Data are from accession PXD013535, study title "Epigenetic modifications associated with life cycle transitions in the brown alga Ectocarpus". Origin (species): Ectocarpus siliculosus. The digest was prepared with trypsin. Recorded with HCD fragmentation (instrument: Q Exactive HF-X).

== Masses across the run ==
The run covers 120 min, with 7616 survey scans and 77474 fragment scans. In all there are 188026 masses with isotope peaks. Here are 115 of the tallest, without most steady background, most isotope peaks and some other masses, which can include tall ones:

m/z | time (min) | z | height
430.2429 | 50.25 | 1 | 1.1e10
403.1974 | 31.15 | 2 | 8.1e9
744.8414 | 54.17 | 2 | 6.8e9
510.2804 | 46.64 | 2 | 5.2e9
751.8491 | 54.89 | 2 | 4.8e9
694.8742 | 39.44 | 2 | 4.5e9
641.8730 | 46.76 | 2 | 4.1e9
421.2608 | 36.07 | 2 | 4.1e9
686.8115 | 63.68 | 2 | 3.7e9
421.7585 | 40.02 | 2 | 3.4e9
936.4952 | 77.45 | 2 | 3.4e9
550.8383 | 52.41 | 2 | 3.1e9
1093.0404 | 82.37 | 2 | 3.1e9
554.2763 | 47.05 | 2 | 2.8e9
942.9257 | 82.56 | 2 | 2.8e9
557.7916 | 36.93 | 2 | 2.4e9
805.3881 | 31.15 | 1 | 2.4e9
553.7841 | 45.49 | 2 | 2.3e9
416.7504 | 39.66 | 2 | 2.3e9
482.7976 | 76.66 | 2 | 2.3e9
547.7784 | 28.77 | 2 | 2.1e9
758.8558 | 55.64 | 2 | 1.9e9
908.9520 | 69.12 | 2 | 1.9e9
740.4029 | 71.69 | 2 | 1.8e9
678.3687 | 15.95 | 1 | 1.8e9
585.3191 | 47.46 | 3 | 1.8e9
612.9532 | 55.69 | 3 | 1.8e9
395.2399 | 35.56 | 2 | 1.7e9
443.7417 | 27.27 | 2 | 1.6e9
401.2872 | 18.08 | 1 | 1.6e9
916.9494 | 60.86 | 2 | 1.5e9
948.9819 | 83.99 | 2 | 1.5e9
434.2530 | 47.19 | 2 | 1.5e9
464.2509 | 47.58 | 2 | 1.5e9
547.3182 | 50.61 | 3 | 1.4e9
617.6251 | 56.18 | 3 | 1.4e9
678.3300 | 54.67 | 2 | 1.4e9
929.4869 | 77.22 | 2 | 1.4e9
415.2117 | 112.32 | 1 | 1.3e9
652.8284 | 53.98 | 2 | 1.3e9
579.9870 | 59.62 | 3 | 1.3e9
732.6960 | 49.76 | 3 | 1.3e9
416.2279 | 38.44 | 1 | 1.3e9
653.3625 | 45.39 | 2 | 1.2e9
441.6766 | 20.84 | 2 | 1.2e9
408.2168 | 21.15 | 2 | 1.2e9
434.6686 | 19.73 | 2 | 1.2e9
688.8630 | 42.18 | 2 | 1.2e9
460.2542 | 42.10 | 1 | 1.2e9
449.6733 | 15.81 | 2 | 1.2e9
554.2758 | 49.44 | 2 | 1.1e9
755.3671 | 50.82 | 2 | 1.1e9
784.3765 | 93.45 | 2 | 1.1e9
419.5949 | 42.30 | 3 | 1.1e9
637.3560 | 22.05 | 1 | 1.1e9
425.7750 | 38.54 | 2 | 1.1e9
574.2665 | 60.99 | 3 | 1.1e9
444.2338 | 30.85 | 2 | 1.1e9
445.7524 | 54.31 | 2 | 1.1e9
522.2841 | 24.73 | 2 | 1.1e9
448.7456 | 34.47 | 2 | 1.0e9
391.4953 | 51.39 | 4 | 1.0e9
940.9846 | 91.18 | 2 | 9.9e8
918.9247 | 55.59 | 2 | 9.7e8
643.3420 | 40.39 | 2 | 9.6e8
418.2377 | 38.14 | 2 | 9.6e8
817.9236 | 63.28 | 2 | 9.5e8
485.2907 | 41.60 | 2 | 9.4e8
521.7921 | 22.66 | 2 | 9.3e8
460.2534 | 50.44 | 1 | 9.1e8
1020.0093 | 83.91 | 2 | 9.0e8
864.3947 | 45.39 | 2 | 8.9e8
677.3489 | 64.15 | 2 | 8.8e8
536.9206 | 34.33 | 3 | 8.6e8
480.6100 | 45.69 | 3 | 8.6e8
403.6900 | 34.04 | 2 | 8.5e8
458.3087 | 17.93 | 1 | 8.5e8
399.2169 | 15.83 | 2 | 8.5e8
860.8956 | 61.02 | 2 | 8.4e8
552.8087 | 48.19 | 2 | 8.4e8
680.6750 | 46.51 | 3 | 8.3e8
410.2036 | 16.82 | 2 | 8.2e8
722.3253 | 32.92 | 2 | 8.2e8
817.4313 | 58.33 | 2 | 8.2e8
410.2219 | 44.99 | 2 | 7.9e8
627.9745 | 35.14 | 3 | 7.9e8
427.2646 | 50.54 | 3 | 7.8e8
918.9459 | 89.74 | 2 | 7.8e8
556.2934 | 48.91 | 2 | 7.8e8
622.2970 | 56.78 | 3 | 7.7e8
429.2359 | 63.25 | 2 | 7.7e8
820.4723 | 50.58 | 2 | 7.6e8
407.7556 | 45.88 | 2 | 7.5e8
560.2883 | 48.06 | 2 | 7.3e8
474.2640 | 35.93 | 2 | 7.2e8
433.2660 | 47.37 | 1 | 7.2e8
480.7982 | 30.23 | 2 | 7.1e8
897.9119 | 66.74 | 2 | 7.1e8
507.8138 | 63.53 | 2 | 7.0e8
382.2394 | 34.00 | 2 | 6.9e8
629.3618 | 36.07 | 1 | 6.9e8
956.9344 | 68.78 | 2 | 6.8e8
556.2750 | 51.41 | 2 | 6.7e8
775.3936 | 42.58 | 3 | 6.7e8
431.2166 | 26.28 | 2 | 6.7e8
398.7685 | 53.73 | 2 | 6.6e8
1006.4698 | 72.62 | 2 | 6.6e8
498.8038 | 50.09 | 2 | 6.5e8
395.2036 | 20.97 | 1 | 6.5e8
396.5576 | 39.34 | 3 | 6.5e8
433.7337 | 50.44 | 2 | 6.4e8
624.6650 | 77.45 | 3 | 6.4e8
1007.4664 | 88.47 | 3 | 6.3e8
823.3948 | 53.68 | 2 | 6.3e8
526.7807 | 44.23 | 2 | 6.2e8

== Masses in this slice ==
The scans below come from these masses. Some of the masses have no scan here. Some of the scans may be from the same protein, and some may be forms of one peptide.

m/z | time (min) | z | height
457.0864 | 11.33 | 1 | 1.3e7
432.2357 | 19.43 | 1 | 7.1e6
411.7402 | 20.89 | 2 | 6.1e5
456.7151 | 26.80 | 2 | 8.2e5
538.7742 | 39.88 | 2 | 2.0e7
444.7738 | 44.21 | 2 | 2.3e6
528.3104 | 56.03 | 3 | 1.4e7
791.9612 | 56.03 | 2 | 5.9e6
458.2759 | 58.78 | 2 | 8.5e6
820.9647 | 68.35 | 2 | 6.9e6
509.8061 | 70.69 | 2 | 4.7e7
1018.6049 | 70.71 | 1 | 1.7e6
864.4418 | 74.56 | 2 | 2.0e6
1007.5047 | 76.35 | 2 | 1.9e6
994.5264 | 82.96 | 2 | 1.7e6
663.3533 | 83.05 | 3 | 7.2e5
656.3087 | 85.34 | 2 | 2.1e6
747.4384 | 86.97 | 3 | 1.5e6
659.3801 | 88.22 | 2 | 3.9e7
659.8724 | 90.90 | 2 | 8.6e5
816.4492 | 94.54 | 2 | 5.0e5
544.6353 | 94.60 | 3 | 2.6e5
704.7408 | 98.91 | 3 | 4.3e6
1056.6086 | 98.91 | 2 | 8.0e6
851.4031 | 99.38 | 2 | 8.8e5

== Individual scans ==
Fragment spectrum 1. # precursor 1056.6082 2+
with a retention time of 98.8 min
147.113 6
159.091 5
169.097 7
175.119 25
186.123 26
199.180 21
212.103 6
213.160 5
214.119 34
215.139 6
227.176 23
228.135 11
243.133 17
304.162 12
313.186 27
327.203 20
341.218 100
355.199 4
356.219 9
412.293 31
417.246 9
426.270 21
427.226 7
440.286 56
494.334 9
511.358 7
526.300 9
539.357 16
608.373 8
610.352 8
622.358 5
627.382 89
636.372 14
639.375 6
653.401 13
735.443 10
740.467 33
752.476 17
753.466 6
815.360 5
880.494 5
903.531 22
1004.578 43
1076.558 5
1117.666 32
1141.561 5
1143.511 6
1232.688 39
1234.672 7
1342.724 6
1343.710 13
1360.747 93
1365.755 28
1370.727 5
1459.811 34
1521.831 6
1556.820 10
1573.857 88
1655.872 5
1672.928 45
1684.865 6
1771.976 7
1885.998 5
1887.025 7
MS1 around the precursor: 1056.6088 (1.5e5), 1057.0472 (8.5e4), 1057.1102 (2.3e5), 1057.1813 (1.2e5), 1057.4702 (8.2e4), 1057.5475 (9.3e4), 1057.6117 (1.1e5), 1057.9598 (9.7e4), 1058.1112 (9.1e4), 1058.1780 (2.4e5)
Fragment annotation:
175.119 y1+
304.162 y2+
417.246 y3+
627.382 y5+
740.467 y6+
903.531 y7+
1004.578 y8+
1117.666 y9+
1232.688 y10+
1360.747 y11+
1459.811 y12+
1573.857 y13+
1672.928 y14+
227.176 b2+
341.218 b3+
440.286 b4+
539.357 b5+
653.401 b6+
610.352 y5-NH3+
1343.710 y11-NH3+
1556.820 y13-NH3+
636.372 b6-NH3+
735.443 b7-NH3+
199.180 a2+
412.293 a4+
511.358 a5+
186.123 internal NV-CO
214.119 internal NV
215.139 internal IT
228.135 internal IN
243.133 internal IE
313.186 internal NVV
327.203 internal INV
356.219 internal LIE
426.270 internal INVV
Possible sequences:
* LINVVNVQDITYLPLIER [0.99]

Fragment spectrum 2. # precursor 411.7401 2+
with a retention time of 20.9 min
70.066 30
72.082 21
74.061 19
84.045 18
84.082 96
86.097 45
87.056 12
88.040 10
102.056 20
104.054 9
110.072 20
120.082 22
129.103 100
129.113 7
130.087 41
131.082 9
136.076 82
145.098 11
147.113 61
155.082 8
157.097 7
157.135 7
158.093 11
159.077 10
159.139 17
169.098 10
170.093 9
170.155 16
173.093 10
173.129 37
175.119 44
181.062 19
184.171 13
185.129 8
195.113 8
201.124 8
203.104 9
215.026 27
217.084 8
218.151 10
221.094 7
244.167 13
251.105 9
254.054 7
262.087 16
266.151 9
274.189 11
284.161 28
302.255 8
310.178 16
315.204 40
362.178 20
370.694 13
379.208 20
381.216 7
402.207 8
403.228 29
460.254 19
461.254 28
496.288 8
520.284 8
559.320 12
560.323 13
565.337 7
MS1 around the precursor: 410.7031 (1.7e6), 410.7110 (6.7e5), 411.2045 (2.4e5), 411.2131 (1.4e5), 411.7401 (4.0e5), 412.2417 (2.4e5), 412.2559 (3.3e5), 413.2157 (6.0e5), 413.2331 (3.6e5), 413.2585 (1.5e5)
Fragment annotation:
147.113 y1+
310.178 y2+
381.216 y3+
565.337 y5+
129.103 y1-H2O+
130.087 y1-NH3+
403.228 prec-NH3++
84.045 imm(E-H2O)
84.082 imm(K-NH3)
86.097 imm(L/I)
102.056 imm(E)
136.076 imm(Y)
Possible sequences:
* KEALAYK [0.95]

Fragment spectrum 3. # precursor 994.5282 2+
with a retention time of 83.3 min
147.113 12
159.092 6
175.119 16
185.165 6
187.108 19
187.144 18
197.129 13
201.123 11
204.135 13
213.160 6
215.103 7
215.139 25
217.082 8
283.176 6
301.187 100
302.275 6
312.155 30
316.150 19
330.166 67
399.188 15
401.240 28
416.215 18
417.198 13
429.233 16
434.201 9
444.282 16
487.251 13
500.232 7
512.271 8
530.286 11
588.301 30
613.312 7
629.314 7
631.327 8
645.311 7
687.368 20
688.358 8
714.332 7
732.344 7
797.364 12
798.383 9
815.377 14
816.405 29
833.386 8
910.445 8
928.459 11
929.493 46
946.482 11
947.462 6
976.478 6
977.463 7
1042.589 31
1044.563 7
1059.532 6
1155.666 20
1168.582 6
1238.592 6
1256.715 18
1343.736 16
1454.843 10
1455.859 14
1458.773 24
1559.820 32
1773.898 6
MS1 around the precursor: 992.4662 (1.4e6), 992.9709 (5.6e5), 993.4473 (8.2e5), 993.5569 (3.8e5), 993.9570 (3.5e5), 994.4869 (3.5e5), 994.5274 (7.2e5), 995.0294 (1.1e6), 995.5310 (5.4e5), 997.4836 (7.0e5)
Fragment annotation:
147.113 y1+
204.135 y2+
301.187 y3+
416.215 y4+
487.251 y5+
588.301 y6+
687.368 y7+
816.405 y8+
929.493 y9+
1042.589 y10+
1155.666 y11+
1256.715 y12+
1343.736 y13+
1458.773 y14+
1559.820 y15+
1773.898 y17+
215.139 b2+
330.166 b3+
429.233 b4+
530.286 b5+
645.311 b6+
732.344 b7+
833.386 b8+
946.482 b9+
187.108 y2-NH3+
283.176 y3-H2O+
399.188 y4-NH3+
197.129 b2-H2O+
312.155 b3-H2O+
512.271 b5-H2O+
714.332 b7-H2O+
815.377 b8-H2O+
928.459 b9-H2O+
187.144 a2+
401.240 a4+
201.123 internal VT
215.103 internal DV
217.082 internal TD
316.150 internal TDV
417.198 internal TDVT
Possible sequences:
* ITDVTDSTLILEVTADPGK [0.99]

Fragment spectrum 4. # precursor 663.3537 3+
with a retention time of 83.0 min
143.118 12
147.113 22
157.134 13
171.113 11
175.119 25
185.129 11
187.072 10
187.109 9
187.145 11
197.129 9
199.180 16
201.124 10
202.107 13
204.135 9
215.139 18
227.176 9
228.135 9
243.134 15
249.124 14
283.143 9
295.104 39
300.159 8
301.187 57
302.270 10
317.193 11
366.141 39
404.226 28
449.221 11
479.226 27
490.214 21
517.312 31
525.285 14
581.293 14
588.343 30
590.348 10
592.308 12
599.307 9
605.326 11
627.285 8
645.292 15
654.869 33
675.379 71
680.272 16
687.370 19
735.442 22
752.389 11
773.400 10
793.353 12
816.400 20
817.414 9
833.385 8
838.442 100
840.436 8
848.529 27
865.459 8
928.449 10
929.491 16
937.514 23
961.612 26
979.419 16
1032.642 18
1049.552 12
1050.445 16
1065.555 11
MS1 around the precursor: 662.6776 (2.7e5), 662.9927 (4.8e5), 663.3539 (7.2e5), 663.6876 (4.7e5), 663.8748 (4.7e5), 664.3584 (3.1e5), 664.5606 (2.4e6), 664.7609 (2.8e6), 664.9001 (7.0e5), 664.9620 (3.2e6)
The same neutral mass as scan 3, at another charge and at about the same time. Recurring here: scan 3's b2+, b8+, y1+, y2+, y3+, y7+, y8+ and y9+.
Fragment annotation:
147.113 y1+
204.135 y2+
301.187 y3+
687.370 y7+
816.400 y8+
929.491 y9+
215.139 b2+
833.385 b8+
187.109 y2-NH3+
197.129 b2-H2O+
928.449 b9-H2O+
187.145 a2+
Possible sequences:
* ITDVTDSTLILEVTADPGK [0.90]

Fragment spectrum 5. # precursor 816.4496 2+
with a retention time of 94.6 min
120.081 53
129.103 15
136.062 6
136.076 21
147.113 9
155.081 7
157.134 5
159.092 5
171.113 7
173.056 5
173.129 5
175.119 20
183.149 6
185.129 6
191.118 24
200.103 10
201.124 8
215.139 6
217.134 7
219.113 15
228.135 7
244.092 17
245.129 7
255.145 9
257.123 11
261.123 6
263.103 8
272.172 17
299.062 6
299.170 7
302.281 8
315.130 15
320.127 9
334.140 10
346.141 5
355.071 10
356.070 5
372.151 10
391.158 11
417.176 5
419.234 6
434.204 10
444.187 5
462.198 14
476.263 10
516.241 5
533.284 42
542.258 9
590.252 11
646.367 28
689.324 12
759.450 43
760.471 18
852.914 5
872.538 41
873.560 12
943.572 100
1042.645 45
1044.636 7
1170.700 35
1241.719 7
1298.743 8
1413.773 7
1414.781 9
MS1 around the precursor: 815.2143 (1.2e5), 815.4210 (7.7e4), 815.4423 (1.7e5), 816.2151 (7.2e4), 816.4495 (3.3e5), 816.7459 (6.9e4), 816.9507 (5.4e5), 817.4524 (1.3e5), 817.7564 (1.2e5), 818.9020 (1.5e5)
Fragment annotation:
175.119 y1+
272.172 y2+
419.234 y3+
476.263 y4+
533.284 y5+
646.367 y6+
759.450 y7+
872.538 y8+
943.572 y9+
1042.645 y10+
1170.700 y11+
1241.719 y12+
1298.743 y13+
1413.773 y14+
219.113 b2+
334.140 b3+
391.158 b4+
462.198 b5+
590.252 b6+
689.324 b7+
255.145 y2-NH3+
444.187 b5-H2O+
191.118 a2+
434.204 a5+
157.134 internal AI-CO
171.113 internal VA
173.056 internal DG
185.129 internal AI
200.103 internal AQ
217.134 internal FP-CO
228.135 internal QV
244.092 internal DGA
245.129 internal FP
257.123 internal GAQ
263.103 internal FD
299.170 internal AQV
320.127 internal FDG
372.151 internal DGAQ
120.081 imm(F)
1414.781 y14+ 13C
Possible sequences:
* AFDGAQVAILLGGFPR [0.99]

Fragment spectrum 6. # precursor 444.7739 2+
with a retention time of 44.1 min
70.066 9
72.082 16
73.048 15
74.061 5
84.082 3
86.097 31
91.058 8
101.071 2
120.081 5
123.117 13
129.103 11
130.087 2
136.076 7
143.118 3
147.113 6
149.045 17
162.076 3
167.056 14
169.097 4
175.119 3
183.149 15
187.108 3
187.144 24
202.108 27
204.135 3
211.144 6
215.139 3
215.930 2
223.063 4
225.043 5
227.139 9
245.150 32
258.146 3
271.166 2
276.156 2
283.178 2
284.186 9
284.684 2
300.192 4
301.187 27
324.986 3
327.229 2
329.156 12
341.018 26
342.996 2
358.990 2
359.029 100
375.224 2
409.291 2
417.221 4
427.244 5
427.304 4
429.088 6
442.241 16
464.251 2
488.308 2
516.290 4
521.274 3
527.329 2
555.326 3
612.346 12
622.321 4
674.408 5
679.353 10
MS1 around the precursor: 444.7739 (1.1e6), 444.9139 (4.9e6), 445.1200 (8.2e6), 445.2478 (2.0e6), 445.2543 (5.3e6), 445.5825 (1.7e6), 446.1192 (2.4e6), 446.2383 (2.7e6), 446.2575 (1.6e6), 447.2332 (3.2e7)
Fragment annotation:
147.113 y1+
276.156 y2+
375.224 y3+
488.308 y4+
674.408 y6+
215.139 b2+
129.103 y1-H2O+
130.087 y1-NH3+
258.146 y2-H2O+
74.061 a1+
187.144 a2+
72.082 imm(V)
84.082 imm(K-NH3)
86.097 imm(L/I)
Possible sequences:
* TISVLVEK [0.99]
Further peaks fit a co-eluting peptide: RGDLIGVTGYPGK (3+), giving y2+ 204.135, y3+ 301.187, b3+ 329.156, b4+ 442.241, y4+ 464.251, y5+ 521.274, b5+ 555.326, b6+ 612.346, y6+ 622.321

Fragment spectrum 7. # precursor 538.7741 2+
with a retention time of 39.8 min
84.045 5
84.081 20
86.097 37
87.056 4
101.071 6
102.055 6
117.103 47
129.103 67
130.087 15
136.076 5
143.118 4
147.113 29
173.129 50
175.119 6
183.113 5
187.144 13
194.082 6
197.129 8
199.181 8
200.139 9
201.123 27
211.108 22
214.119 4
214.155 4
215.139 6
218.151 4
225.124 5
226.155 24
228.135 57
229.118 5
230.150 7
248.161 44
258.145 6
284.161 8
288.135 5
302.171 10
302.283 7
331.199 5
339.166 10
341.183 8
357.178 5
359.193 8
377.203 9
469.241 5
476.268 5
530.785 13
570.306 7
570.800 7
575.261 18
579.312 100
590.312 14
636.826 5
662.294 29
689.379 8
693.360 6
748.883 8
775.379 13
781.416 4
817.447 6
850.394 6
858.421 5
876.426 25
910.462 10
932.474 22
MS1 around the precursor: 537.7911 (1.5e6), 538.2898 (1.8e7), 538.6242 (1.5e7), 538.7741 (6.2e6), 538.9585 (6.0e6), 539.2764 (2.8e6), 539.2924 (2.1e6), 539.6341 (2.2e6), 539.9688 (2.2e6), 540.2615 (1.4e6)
Fragment annotation:
175.119 y1+
575.261 y4+
288.135 y4++
662.294 y5+
775.379 y6+
876.426 y7+
201.123 b2+
302.171 b3+
858.421 y7-H2O+
183.113 b2-H2O+
284.161 b3-H2O+
173.129 a2+
84.045 imm(E-H2O)
86.097 imm(L/I)
102.055 imm(E)
Possible sequences:
* SITLSPC(pam)ER [0.70]

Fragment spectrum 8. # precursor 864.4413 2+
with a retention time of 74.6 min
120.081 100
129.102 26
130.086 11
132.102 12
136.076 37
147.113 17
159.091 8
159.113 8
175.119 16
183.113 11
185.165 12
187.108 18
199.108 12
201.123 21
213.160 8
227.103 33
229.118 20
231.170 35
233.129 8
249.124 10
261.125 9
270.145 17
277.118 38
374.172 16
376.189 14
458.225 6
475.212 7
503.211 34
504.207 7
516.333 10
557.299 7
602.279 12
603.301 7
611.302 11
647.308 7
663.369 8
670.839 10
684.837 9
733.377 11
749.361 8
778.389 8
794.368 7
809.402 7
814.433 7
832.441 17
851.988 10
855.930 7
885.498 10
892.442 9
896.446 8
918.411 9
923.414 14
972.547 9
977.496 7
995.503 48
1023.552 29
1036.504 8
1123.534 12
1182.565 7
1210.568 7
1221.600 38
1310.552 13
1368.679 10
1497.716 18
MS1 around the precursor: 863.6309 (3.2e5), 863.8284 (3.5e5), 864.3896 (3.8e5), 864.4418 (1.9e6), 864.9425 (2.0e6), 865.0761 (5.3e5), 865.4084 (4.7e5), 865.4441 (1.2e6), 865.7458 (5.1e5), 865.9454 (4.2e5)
Fragment annotation:
132.102 y1+
231.170 y2+
733.377 y6+
896.446 y7+
187.108 b2+
832.441 b8+
995.503 b9+
1221.600 b11+
611.302 b11++
1368.679 b12+
684.837 b12++
1497.716 b13+
749.361 b13++
213.160 y2-H2O+
270.145 b3-H2O+
557.299 b6-H2O+
814.433 b8-H2O+
977.496 b9-H2O+
159.113 a2+
855.930 prec-NH3++
183.113 internal SL-H2O
199.108 internal PE-CO
201.123 internal SL
227.103 internal PE
229.118 internal EV
233.129 internal YP-CO
249.124 internal EF-CO
261.125 internal YP
277.118 internal EF
374.172 internal PEF
376.189 internal FEV
503.211 internal PEFE
602.279 internal PEFEV
120.081 imm(F)
136.076 imm(Y)
Possible sequences:
* VSTSSLKEYPEFEVL [0.99]

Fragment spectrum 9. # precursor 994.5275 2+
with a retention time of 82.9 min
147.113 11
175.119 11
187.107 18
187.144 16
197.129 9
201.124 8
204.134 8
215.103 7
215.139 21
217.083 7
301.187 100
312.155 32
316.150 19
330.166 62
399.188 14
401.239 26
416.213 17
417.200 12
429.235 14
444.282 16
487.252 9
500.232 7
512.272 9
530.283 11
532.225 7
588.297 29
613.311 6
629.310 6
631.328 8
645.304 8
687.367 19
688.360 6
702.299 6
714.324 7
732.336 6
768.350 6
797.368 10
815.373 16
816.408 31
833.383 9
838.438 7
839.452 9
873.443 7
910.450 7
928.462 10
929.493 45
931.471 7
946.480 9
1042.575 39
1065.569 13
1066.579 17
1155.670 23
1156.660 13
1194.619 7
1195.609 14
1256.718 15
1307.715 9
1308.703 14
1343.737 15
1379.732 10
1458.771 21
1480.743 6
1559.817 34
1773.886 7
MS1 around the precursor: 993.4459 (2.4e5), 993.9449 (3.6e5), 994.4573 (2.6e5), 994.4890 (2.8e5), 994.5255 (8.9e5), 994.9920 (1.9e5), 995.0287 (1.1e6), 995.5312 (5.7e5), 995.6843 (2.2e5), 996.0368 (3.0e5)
Same neutral mass as scan 4, in a different charge state and at about the same time. Shared peaks include that scan's b2+, b8+, y1+, y2+, y3+, y7+, y8+ and y9+.
Fragment annotation:
147.113 y1+
204.134 y2+
301.187 y3+
416.213 y4+
487.252 y5+
588.297 y6+
687.367 y7+
816.408 y8+
929.493 y9+
1042.575 y10+
1155.670 y11+
1256.718 y12+
1343.737 y13+
1458.771 y14+
1559.817 y15+
1773.886 y17+
215.139 b2+
330.166 b3+
429.235 b4+
530.283 b5+
645.304 b6+
732.336 b7+
833.383 b8+
946.480 b9+
187.107 y2-NH3+
399.188 y4-NH3+
197.129 b2-H2O+
312.155 b3-H2O+
512.272 b5-H2O+
714.324 b7-H2O+
815.373 b8-H2O+
928.462 b9-H2O+
187.144 a2+
401.239 a4+
201.124 internal VT
215.103 internal DV
217.083 internal TD
316.150 internal TDV
417.200 internal TDVT
Possible sequences:
* ITDVTDSTLILEVTADPGK [0.99]

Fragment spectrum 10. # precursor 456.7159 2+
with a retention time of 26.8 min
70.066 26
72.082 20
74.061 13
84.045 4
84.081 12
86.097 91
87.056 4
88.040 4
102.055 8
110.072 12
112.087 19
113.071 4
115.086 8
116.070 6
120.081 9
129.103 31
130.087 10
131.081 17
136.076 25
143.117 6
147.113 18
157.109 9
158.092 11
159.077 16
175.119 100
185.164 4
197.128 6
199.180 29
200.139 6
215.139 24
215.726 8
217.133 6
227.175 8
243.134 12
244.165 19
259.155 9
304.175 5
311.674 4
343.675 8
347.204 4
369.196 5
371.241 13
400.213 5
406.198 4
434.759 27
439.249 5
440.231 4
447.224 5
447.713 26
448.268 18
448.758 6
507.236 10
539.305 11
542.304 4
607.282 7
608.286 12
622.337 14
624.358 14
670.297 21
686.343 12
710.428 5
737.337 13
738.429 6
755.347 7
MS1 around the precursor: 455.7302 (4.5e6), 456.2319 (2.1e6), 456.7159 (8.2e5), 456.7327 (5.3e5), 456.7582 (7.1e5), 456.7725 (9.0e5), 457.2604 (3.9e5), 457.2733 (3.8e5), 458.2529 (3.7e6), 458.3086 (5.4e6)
Fragment annotation:
175.119 y1+
347.204 y3+
507.236 y4+
670.297 y5+
243.134 b2+
406.198 b3+
157.109 y1-H2O+
158.092 y1-NH3+
215.139 a2+
447.713 prec-H2O++
74.061 imm(T)
84.045 imm(E-H2O)
86.097 imm(L/I)
102.055 imm(E)
112.087 imm(R-NH3)
136.076 imm(Y)
Possible sequences:
* LEYC(cam)TAR [0.95]

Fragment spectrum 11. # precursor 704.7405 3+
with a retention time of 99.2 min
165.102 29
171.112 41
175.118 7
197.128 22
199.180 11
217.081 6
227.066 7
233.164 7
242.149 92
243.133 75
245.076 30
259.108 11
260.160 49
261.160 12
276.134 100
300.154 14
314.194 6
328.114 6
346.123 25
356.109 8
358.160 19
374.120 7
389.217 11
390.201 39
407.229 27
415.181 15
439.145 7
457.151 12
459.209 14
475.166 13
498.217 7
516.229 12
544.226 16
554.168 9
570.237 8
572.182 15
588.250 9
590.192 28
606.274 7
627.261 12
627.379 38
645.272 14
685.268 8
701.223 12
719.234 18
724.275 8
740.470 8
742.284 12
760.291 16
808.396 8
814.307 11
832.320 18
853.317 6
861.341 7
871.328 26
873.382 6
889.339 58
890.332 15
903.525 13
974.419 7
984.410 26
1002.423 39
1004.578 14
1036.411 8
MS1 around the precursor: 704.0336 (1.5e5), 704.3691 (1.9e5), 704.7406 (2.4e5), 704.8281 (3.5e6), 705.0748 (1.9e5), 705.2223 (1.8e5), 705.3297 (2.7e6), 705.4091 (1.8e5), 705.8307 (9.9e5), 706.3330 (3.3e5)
Same neutral mass as scan 1, at another charge and at about the same time. Recurring here: scan 1's y1+, y5+, y6+, y7+ and y8+.
Fragment annotation:
175.118 y1+
627.379 y5+
314.194 y5++
740.470 y6+
903.525 y7+
1004.578 y8+
199.180 a2+
Possible sequences:
* LINVVNVQDITYLPLIER [0.90]

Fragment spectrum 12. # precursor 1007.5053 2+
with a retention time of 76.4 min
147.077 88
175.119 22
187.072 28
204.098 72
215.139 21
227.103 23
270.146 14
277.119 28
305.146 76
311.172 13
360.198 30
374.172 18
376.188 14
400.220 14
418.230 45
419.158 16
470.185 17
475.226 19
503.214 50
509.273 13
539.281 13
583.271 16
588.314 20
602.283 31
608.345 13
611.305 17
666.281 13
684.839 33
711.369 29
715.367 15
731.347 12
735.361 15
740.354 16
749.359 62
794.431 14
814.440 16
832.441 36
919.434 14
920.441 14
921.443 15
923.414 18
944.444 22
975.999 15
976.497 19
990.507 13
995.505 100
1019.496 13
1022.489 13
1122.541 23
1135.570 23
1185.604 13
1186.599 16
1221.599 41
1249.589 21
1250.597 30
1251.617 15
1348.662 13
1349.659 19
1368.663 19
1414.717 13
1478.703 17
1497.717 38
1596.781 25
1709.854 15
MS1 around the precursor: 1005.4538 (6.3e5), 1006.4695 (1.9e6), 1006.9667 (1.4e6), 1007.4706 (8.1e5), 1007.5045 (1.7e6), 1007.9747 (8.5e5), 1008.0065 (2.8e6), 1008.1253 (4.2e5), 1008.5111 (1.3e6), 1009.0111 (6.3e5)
Against scan 8, the neutral mass is about 286.13 Da heavier. Shared peaks include that scan's b8+, b9+, b11+, b11++, b12+, b12++, b13+ and b13++. Shifted by that mass: that scan's y1+ to 418.230 (y4+ here), y6+ to 1019.496 (y9+ here).
Fragment annotation:
147.077 y1+
204.098 y2+
305.146 y3+
418.230 y4+
1019.496 y9+
832.441 b8+
995.505 b9+
1221.599 b11+
611.305 b11++
1368.663 b12+
684.839 b12++
1497.717 b13+
749.359 b13++
1596.781 b14+
1709.854 b15+
187.072 y2-NH3+
400.220 y4-H2O+
270.146 b3-H2O+
740.354 b13-H2O++
215.139 internal LT
227.103 internal PE
277.119 internal EF
374.172 internal PEF
376.188 internal FEV
503.214 internal PEFE
602.283 internal PEFEV
715.367 internal PEFEVL
Possible sequences:
* VSTSSLKEYPEFEVLTGQ [0.99]

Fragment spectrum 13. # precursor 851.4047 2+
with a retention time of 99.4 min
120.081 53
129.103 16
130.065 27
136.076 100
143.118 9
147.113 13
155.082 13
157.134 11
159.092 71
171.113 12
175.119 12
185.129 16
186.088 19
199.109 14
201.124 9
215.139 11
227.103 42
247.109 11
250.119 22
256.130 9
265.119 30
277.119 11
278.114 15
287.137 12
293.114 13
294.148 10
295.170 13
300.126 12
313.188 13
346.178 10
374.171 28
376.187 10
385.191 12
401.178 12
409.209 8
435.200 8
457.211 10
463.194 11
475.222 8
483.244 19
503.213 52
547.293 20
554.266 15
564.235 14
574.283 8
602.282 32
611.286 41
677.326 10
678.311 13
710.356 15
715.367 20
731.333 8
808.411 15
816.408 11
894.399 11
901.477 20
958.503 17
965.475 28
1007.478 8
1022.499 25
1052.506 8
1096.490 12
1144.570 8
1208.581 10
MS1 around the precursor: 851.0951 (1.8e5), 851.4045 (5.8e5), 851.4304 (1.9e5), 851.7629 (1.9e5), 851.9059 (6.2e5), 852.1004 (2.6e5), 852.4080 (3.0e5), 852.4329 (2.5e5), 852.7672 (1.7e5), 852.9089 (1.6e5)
Fragment annotation:
295.170 y2+
409.209 y3+
808.411 y7+
293.114 b2+
894.399 b7+
1007.478 b8+
677.326 y6-H2O+
678.311 y6-NH3+
265.119 a2+
287.137 internal TGQ
374.171 internal PEF
376.187 internal FEV
401.178 internal TGQN
463.194 internal GQNY
503.213 internal PEFE
602.282 internal PEFEV
715.367 internal PEFEVL
120.081 imm(F)
136.076 imm(Y)
Possible sequences:
* EYPEFEVLTGQNYL [0.60]

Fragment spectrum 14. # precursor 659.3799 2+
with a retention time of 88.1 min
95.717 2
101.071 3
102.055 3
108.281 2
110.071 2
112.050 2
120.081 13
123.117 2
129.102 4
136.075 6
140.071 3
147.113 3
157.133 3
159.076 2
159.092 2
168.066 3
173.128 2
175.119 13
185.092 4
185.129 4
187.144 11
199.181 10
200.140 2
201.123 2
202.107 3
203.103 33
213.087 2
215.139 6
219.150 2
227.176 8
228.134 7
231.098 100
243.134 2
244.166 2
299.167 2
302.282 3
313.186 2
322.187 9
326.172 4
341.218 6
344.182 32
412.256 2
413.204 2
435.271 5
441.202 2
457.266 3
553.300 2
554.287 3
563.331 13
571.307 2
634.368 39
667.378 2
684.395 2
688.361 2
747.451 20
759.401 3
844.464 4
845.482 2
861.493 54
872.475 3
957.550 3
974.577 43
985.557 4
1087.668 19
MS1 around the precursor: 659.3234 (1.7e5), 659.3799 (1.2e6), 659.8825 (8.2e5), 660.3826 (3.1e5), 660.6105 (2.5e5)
Fragment annotation:
175.119 y1+
322.187 y2+
435.271 y3+
563.331 y4+
634.368 y5+
747.451 y6+
861.493 y7+
974.577 y8+
1087.668 y9+
231.098 b2+
344.182 b3+
457.266 b4+
571.307 b5+
684.395 b6+
844.464 y7-NH3+
957.550 y8-NH3+
213.087 b2-H2O+
326.172 b3-H2O+
553.300 b5-H2O+
554.287 b5-NH3+
203.103 a2+
157.133 internal LA-CO
185.129 internal LA
199.181 internal IL-CO
200.140 internal LN-CO
215.139 internal EI-CO
227.176 internal IL
228.134 internal LN
243.134 internal EI
313.186 internal LAQ
341.218 internal ILN
412.256 internal LNLA
101.071 imm(Q)
102.055 imm(E)
120.081 imm(F)
Possible sequences:
* TEILNLAQIFR [0.99]

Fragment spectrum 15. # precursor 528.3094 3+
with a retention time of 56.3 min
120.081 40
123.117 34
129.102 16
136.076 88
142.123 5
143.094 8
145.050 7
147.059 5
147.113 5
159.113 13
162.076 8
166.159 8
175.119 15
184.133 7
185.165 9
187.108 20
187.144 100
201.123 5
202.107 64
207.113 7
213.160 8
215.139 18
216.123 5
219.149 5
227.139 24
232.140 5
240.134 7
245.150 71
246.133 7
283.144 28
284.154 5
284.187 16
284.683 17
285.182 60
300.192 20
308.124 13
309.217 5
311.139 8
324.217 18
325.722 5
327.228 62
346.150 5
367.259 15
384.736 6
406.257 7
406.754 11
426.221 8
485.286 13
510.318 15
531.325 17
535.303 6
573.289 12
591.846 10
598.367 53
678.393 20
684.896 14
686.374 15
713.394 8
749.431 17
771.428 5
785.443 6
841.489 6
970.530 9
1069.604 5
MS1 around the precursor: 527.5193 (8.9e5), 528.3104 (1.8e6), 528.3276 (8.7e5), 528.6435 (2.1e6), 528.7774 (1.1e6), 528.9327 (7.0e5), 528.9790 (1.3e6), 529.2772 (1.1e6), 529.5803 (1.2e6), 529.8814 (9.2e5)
Against scan 6, the neutral mass is about 694.37 Da heavier. The peaks in common include that scan's b2+. Moved by the same mass: scan 6's y1+ to 841.489 (y8+ here), y2+ to 970.530 (y9+ here), y3+ to 1069.604 (y10+ here).
Fragment annotation:
175.119 y1+
598.367 y6+
713.394 y7+
841.489 y8+
970.530 y9+
1069.604 y10+
535.303 y10++
591.846 y11++
684.896 y13++
215.139 b2+
187.144 a2+
300.192 internal ISV
Possible sequences:
* TISVLVEKDPGGLVR [0.99]

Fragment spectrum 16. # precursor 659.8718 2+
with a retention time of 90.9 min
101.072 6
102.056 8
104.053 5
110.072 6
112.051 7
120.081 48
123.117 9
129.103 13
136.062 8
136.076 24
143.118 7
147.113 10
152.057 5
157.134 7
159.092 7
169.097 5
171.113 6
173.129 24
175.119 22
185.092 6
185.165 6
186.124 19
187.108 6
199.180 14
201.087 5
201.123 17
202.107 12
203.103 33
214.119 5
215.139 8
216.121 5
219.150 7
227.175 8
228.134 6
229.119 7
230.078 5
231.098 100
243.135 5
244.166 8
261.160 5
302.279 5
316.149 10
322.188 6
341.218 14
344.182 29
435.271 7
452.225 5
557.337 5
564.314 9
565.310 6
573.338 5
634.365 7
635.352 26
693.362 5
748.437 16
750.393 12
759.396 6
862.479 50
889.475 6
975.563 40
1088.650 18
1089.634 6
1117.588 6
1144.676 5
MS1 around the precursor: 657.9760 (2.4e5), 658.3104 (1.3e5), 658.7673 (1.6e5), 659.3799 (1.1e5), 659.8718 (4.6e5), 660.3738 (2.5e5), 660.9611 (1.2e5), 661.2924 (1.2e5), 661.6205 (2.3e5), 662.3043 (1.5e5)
Compared with scan 14, the neutral mass is about 0.98 Da heavier. Shared peaks include that scan's b2+, b3+, y1+, y2+ and y3+. Shifted by that mass: scan 14's y4+ to 564.314, y5+ to 635.352, y6+ to 748.437, y7+ to 862.479, y8+ to 975.563.
Fragment annotation:
175.119 y1+
322.188 y2+
435.271 y3+
564.314 y4+
635.352 y5+
748.437 y6+
862.479 y7+
975.563 y8+
1088.650 y9+
231.098 b2+
344.182 b3+
203.103 a2+
199.180 internal IL-CO
201.087 internal AQ(deam)
215.139 internal EI-CO
227.175 internal IL
228.134 internal LN
243.135 internal EI
261.160 internal IF
341.218 internal ILN
102.056 imm(E)
120.081 imm(F)
Possible sequences:
* TEILNLAQ(deam)IFR [0.99]

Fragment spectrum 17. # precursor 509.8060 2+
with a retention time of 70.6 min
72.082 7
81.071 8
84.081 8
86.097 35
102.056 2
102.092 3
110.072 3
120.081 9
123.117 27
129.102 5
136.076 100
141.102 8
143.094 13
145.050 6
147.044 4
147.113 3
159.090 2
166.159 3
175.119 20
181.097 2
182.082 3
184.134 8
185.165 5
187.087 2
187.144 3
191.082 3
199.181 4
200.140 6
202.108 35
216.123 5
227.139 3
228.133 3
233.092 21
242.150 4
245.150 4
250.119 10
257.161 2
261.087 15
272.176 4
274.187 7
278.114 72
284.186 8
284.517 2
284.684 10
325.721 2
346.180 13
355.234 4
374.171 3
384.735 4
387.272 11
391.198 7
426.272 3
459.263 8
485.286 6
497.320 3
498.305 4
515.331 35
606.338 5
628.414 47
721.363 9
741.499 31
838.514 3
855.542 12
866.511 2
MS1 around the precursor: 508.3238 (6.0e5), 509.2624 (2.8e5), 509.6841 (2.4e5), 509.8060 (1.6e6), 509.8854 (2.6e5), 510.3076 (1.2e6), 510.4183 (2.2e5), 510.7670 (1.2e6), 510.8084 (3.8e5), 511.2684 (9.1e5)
Fragment annotation:
175.119 y1+
274.187 y2+
387.272 y3+
515.331 y4+
628.414 y5+
741.499 y6+
855.542 y7+
278.114 b2+
391.198 b3+
257.161 y2-NH3+
497.320 y4-H2O+
498.305 y4-NH3+
838.514 y7-NH3+
261.087 b2-NH3+
374.171 b3-NH3+
250.119 a2+
200.140 internal NI-CO
228.133 internal NI
242.150 internal LQ
355.234 internal ILQ
72.082 imm(V)
86.097 imm(L/I)
136.076 imm(Y)
Possible sequences:
* YNILQLVR [0.99]

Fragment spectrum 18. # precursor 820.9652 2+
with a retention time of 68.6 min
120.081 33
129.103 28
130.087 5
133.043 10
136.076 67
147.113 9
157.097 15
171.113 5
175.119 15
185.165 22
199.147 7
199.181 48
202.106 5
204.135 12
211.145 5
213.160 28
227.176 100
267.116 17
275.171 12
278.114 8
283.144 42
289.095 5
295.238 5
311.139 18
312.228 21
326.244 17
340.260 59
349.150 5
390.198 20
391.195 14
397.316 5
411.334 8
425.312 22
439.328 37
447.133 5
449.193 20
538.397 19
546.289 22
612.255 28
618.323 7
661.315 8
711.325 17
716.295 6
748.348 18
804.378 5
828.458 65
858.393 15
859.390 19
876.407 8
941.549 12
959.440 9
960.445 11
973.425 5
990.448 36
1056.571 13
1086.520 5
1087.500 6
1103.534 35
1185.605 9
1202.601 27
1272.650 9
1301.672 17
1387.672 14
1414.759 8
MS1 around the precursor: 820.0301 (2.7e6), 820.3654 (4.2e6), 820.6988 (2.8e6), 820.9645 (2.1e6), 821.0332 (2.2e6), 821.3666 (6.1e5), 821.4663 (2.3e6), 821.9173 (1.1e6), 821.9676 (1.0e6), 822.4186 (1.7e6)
Fragment annotation:
147.113 y1+
204.135 y2+
275.171 y3+
390.198 y4+
546.289 y6+
661.315 y7+
748.348 y8+
876.407 y9+
990.448 y10+
1103.534 y11+
1202.601 y12+
1301.672 y13+
1414.759 y14+
227.176 b2+
340.260 b3+
439.328 b4+
538.397 b5+
129.103 y1-H2O+
130.087 y1-NH3+
858.393 y9-H2O+
973.425 y10-NH3+
199.181 a2+
411.334 a4+
157.097 internal GV
185.165 internal IV-CO
213.160 internal IV
312.228 internal IVV
326.244 internal IIV
425.312 internal IIVV
Possible sequences:
* IIIVVINQSDGVDAGK [0.99]

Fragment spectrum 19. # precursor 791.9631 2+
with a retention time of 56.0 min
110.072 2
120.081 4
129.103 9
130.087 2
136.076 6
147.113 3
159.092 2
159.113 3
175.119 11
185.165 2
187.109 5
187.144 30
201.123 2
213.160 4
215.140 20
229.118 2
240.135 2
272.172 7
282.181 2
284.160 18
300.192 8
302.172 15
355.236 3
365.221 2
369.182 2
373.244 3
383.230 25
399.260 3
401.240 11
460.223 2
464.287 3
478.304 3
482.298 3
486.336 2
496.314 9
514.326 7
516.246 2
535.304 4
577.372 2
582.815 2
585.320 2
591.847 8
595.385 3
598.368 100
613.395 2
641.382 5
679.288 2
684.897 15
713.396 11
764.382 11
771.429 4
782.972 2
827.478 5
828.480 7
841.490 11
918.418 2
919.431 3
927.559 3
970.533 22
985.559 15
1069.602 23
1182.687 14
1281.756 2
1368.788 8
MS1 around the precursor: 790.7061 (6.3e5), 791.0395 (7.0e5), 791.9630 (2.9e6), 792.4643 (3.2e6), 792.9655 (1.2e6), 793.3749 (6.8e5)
Same neutral mass as scan 15, at another charge and at about the same time. Recurring here: that scan's y6+, y7+, y8+, y9+, y10+, y10++, y11++ and y13++.
Fragment annotation:
175.119 y1+
598.368 y6+
713.396 y7+
841.490 y8+
970.533 y9+
1069.602 y10+
535.304 y10++
1182.687 y11+
591.847 y11++
1281.756 y12+
641.382 y12++
1368.788 y13+
684.897 y13++
215.140 b2+
302.172 b3+
401.240 b4+
514.326 b5+
613.395 b6+
985.559 b9+
284.160 b3-H2O+
383.230 b4-H2O+
496.314 b5-H2O+
595.385 b6-H2O+
187.144 a2+
373.244 a4+
159.113 internal SV-CO
185.165 internal VL-CO
187.109 internal SV
201.123 internal IS
213.160 internal VL
229.118 internal VE
282.181 internal ISV-H2O
300.192 internal ISV
399.260 internal SVLV
Possible sequences:
* TISVLVEKDPGGLVR [0.99]

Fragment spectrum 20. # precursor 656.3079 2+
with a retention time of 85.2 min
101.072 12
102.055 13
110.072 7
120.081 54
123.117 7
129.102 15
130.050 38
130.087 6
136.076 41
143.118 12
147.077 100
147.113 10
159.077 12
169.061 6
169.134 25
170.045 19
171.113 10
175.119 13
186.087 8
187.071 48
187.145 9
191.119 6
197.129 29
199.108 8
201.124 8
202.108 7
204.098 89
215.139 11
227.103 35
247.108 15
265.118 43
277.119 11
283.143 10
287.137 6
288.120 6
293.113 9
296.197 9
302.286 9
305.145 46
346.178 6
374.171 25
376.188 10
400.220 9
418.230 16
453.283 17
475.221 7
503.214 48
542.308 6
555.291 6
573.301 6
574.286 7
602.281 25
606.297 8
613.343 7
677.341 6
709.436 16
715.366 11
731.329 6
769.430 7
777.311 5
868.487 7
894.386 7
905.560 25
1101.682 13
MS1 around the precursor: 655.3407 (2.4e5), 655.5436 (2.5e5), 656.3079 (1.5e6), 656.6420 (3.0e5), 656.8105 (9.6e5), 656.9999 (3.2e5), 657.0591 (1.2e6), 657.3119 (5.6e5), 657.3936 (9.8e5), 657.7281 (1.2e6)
Compared with scan 12, this peptide measures about 702.39 Da lighter. Recurring here: that scan's y1+, y2+, y3+ and y4+. Shifted by that mass: scan 12's b9+ to 293.113 (b2+ here), b14+ to 894.386 (b7+ here).
Fragment annotation:
147.077 y1+
204.098 y2+
305.145 y3+
418.230 y4+
293.113 b2+
894.386 b7+
130.050 y1-NH3+
186.087 y2-H2O+
187.071 y2-NH3+
287.137 y3-H2O+
288.120 y3-NH3+
400.220 y4-H2O+
777.311 b6-H2O+
102.055 a1+
265.118 a2+
159.077 internal TG
187.145 internal LT-CO
197.129 internal LT-H2O
199.108 internal PE-CO
215.139 internal LT
227.103 internal PE
277.119 internal EF
374.171 internal PEF
376.188 internal FEV
503.214 internal PEFE
602.281 internal PEFEV
715.366 internal PEFEVL
101.072 imm(Q)
120.081 imm(F)
136.076 imm(Y)
Possible sequences:
* EYPEFEVLTGQ [0.98]

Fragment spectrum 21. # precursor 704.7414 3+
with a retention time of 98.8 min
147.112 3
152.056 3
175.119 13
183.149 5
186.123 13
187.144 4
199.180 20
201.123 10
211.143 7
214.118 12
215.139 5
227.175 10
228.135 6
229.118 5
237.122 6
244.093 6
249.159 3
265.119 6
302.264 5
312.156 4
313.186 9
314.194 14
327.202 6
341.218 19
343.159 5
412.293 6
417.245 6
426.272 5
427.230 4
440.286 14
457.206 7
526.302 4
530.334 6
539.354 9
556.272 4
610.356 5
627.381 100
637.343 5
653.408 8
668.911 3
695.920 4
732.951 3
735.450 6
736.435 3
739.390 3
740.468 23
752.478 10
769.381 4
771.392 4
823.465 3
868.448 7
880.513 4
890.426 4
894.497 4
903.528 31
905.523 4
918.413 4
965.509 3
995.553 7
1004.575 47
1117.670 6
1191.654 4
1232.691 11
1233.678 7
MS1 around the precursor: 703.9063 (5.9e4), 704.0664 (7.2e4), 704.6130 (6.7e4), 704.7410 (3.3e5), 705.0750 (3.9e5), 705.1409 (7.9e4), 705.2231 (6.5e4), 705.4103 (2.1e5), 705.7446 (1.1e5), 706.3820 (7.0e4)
The same neutral mass as scan 1, at another charge and at about the same time. Shared peaks include scan 1's y1+, y3+, y5+, y6+, y7+, y8+, y9+ and y10+.
Fragment annotation:
175.119 y1+
417.245 y3+
530.334 y4+
627.381 y5+
314.194 y5++
740.468 y6+
903.528 y7+
1004.575 y8+
1117.670 y9+
1232.691 y10+
227.175 b2+
341.218 b3+
440.286 b4+
539.354 b5+
880.513 b8+
995.553 b9+
610.356 y5-NH3+
199.180 a2+
412.293 a4+
183.149 internal LP-CO
186.123 internal NV-CO
187.144 internal IT-CO
201.123 internal DI-CO
211.143 internal LP
214.118 internal NV
215.139 internal IT
228.135 internal IN
229.118 internal DI
237.122 internal TY-CO
244.093 internal QD
265.119 internal TY
313.186 internal NVV
327.202 internal INV
343.159 internal VQD
426.272 internal INVV
427.230 internal NVVN
457.206 internal NVQD
Possible sequences:
* LINVVNVQDITYLPLIER [0.99]

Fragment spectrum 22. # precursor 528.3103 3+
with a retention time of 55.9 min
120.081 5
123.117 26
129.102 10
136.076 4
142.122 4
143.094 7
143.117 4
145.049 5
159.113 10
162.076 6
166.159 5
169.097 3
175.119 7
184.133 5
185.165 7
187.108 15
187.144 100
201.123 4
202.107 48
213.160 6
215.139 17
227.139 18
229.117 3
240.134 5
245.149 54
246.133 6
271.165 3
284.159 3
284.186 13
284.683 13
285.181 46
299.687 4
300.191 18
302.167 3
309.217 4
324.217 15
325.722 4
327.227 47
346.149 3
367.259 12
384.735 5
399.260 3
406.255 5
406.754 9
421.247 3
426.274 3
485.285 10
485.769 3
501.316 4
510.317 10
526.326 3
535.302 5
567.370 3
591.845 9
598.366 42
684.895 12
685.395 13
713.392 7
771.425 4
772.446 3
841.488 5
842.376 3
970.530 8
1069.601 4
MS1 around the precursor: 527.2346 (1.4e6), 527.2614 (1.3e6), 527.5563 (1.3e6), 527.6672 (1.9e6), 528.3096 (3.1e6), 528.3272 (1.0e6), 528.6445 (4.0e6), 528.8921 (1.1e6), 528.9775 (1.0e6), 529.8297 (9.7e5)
The same neutral mass as scan 19, at another charge and at about the same time. Shared peaks include that scan's y6+, y7+, y8+, y9+, y10+, y10++, y11++ and y13++.
Fragment annotation:
175.119 y1+
501.316 y5+
598.366 y6+
299.687 y6++
713.392 y7+
841.488 y8+
421.247 y8++
970.530 y9+
485.769 y9++
1069.601 y10+
535.302 y10++
591.845 y11++
684.895 y13++
215.139 b2+
302.167 b3+
284.159 b3-H2O+
187.144 a2+
300.191 internal ISV
399.260 internal SVLV
685.395 y13++ 13C
Possible sequences:
* TISVLVEKDPGGLVR [0.99]

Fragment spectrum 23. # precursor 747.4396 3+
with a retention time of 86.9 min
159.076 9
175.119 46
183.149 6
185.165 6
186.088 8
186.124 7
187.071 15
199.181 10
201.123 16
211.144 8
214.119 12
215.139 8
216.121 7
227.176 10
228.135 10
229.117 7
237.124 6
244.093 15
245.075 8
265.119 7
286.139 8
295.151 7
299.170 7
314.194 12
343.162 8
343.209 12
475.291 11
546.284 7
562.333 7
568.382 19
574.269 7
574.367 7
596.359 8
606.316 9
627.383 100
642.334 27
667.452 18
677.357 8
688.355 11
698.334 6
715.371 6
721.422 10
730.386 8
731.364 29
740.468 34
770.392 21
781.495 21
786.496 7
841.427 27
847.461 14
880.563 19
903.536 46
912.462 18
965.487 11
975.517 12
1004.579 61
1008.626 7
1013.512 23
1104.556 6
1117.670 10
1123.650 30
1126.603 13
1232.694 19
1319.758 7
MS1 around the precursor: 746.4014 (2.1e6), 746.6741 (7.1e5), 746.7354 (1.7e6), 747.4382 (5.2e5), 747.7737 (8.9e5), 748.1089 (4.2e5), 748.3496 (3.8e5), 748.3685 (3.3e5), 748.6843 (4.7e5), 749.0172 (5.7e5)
Against scan 21, the neutral mass is about 128.09 Da heavier. The peaks in common include scan 21's y1+, y5+, y5++, y6+, y7+, y8+, y9+ and y10+. Moved by the same mass: scan 21's b4+ to 568.382 (b5+ here), b5+ to 667.452 (b6+ here), b8+ to 1008.626 (b9+ here), b9+ to 1123.650 (b10+ here).
Fragment annotation:
175.119 y1+
627.383 y5+
314.194 y5++
740.468 y6+
903.536 y7+
1004.579 y8+
1117.670 y9+
1232.694 y10+
568.382 b5+
667.452 b6+
781.495 b7+
880.563 b8+
1008.626 b9+
1123.650 b10+
562.333 b10++
183.149 internal LP-CO
186.124 internal NV-CO
199.181 internal LI-CO
201.123 internal DI-CO
211.144 internal LP
214.119 internal NV
215.139 internal IT
227.176 internal LI
228.135 internal IN
229.117 internal DI
237.124 internal TY-CO
244.093 internal QD
265.119 internal TY
343.162 internal VQD
Possible sequences:
* KLINVVNVQDITYLPLIER [0.99]

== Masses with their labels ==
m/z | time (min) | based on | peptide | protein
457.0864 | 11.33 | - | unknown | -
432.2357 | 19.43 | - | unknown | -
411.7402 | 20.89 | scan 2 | KEALAYK | Holocytochrome c-type synthase (D7FLN0)
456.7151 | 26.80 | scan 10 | LEYC(cam)TAR | Holocytochrome c-type synthase (D7FLN0)
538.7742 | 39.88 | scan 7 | SITLSPC(pam)ER (uncertain) | ilvH, if the peptide is right
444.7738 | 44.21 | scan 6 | TISVLVEK | ilvH
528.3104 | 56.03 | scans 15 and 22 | TISVLVEKDPGGLVR | ilvH
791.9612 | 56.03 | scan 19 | TISVLVEKDPGGLVR | ilvH
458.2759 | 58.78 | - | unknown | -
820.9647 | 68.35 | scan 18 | IIIVVINQSDGVDAGK | ilvH
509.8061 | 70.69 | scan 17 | YNILQLVR | ilvH
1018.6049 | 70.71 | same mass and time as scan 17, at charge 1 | YNILQLVR | ilvH
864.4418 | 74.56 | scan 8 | VSTSSLKEYPEFEVL | ilvH
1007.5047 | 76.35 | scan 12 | VSTSSLKEYPEFEVLTGQ | ilvH
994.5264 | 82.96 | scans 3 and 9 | ITDVTDSTLILEVTADPGK | ilvH
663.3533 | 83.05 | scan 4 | ITDVTDSTLILEVTADPGK | ilvH
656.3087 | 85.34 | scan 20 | EYPEFEVLTGQ | ilvH
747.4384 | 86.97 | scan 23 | KLINVVNVQDITYLPLIER | ilvH
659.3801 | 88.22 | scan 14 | TEILNLAQIFR | ilvH
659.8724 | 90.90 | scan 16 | TEILNLAQ(deam)IFR | ilvH
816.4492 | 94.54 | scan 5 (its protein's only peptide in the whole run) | AFDGAQVAILLGGFPR | MDH (rests on one peptide)
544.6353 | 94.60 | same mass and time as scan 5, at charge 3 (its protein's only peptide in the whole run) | AFDGAQVAILLGGFPR | MDH (rests on one peptide)
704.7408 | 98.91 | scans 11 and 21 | LINVVNVQDITYLPLIER | ilvH
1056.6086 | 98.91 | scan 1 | LINVVNVQDITYLPLIER | ilvH
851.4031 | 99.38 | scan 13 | EYPEFEVLTGQNYL (uncertain) | ilvH, if the peptide is right

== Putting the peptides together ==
- Scans 1, 3, 4, 6, 8, 9, 11, 12, 14, 15, 16, 17, 18, 19, 20, 21, 22 and 23: 11 peptides of Acetolactate synthase small subunit (ilvH, D1J7C0). These scans cover residues 4-18, 46-61, 69-87, 102-112, 115-133, 144-151 and 163-180 of its 194 residues. Scans 7 and 13 may belong here too.
- Scans 2 and 10: 2 peptides of Holocytochrome c-type synthase (Esi_0016_0168, D7FLN0). These scans cover residues 432-438 and 443-449 of its 510 residues.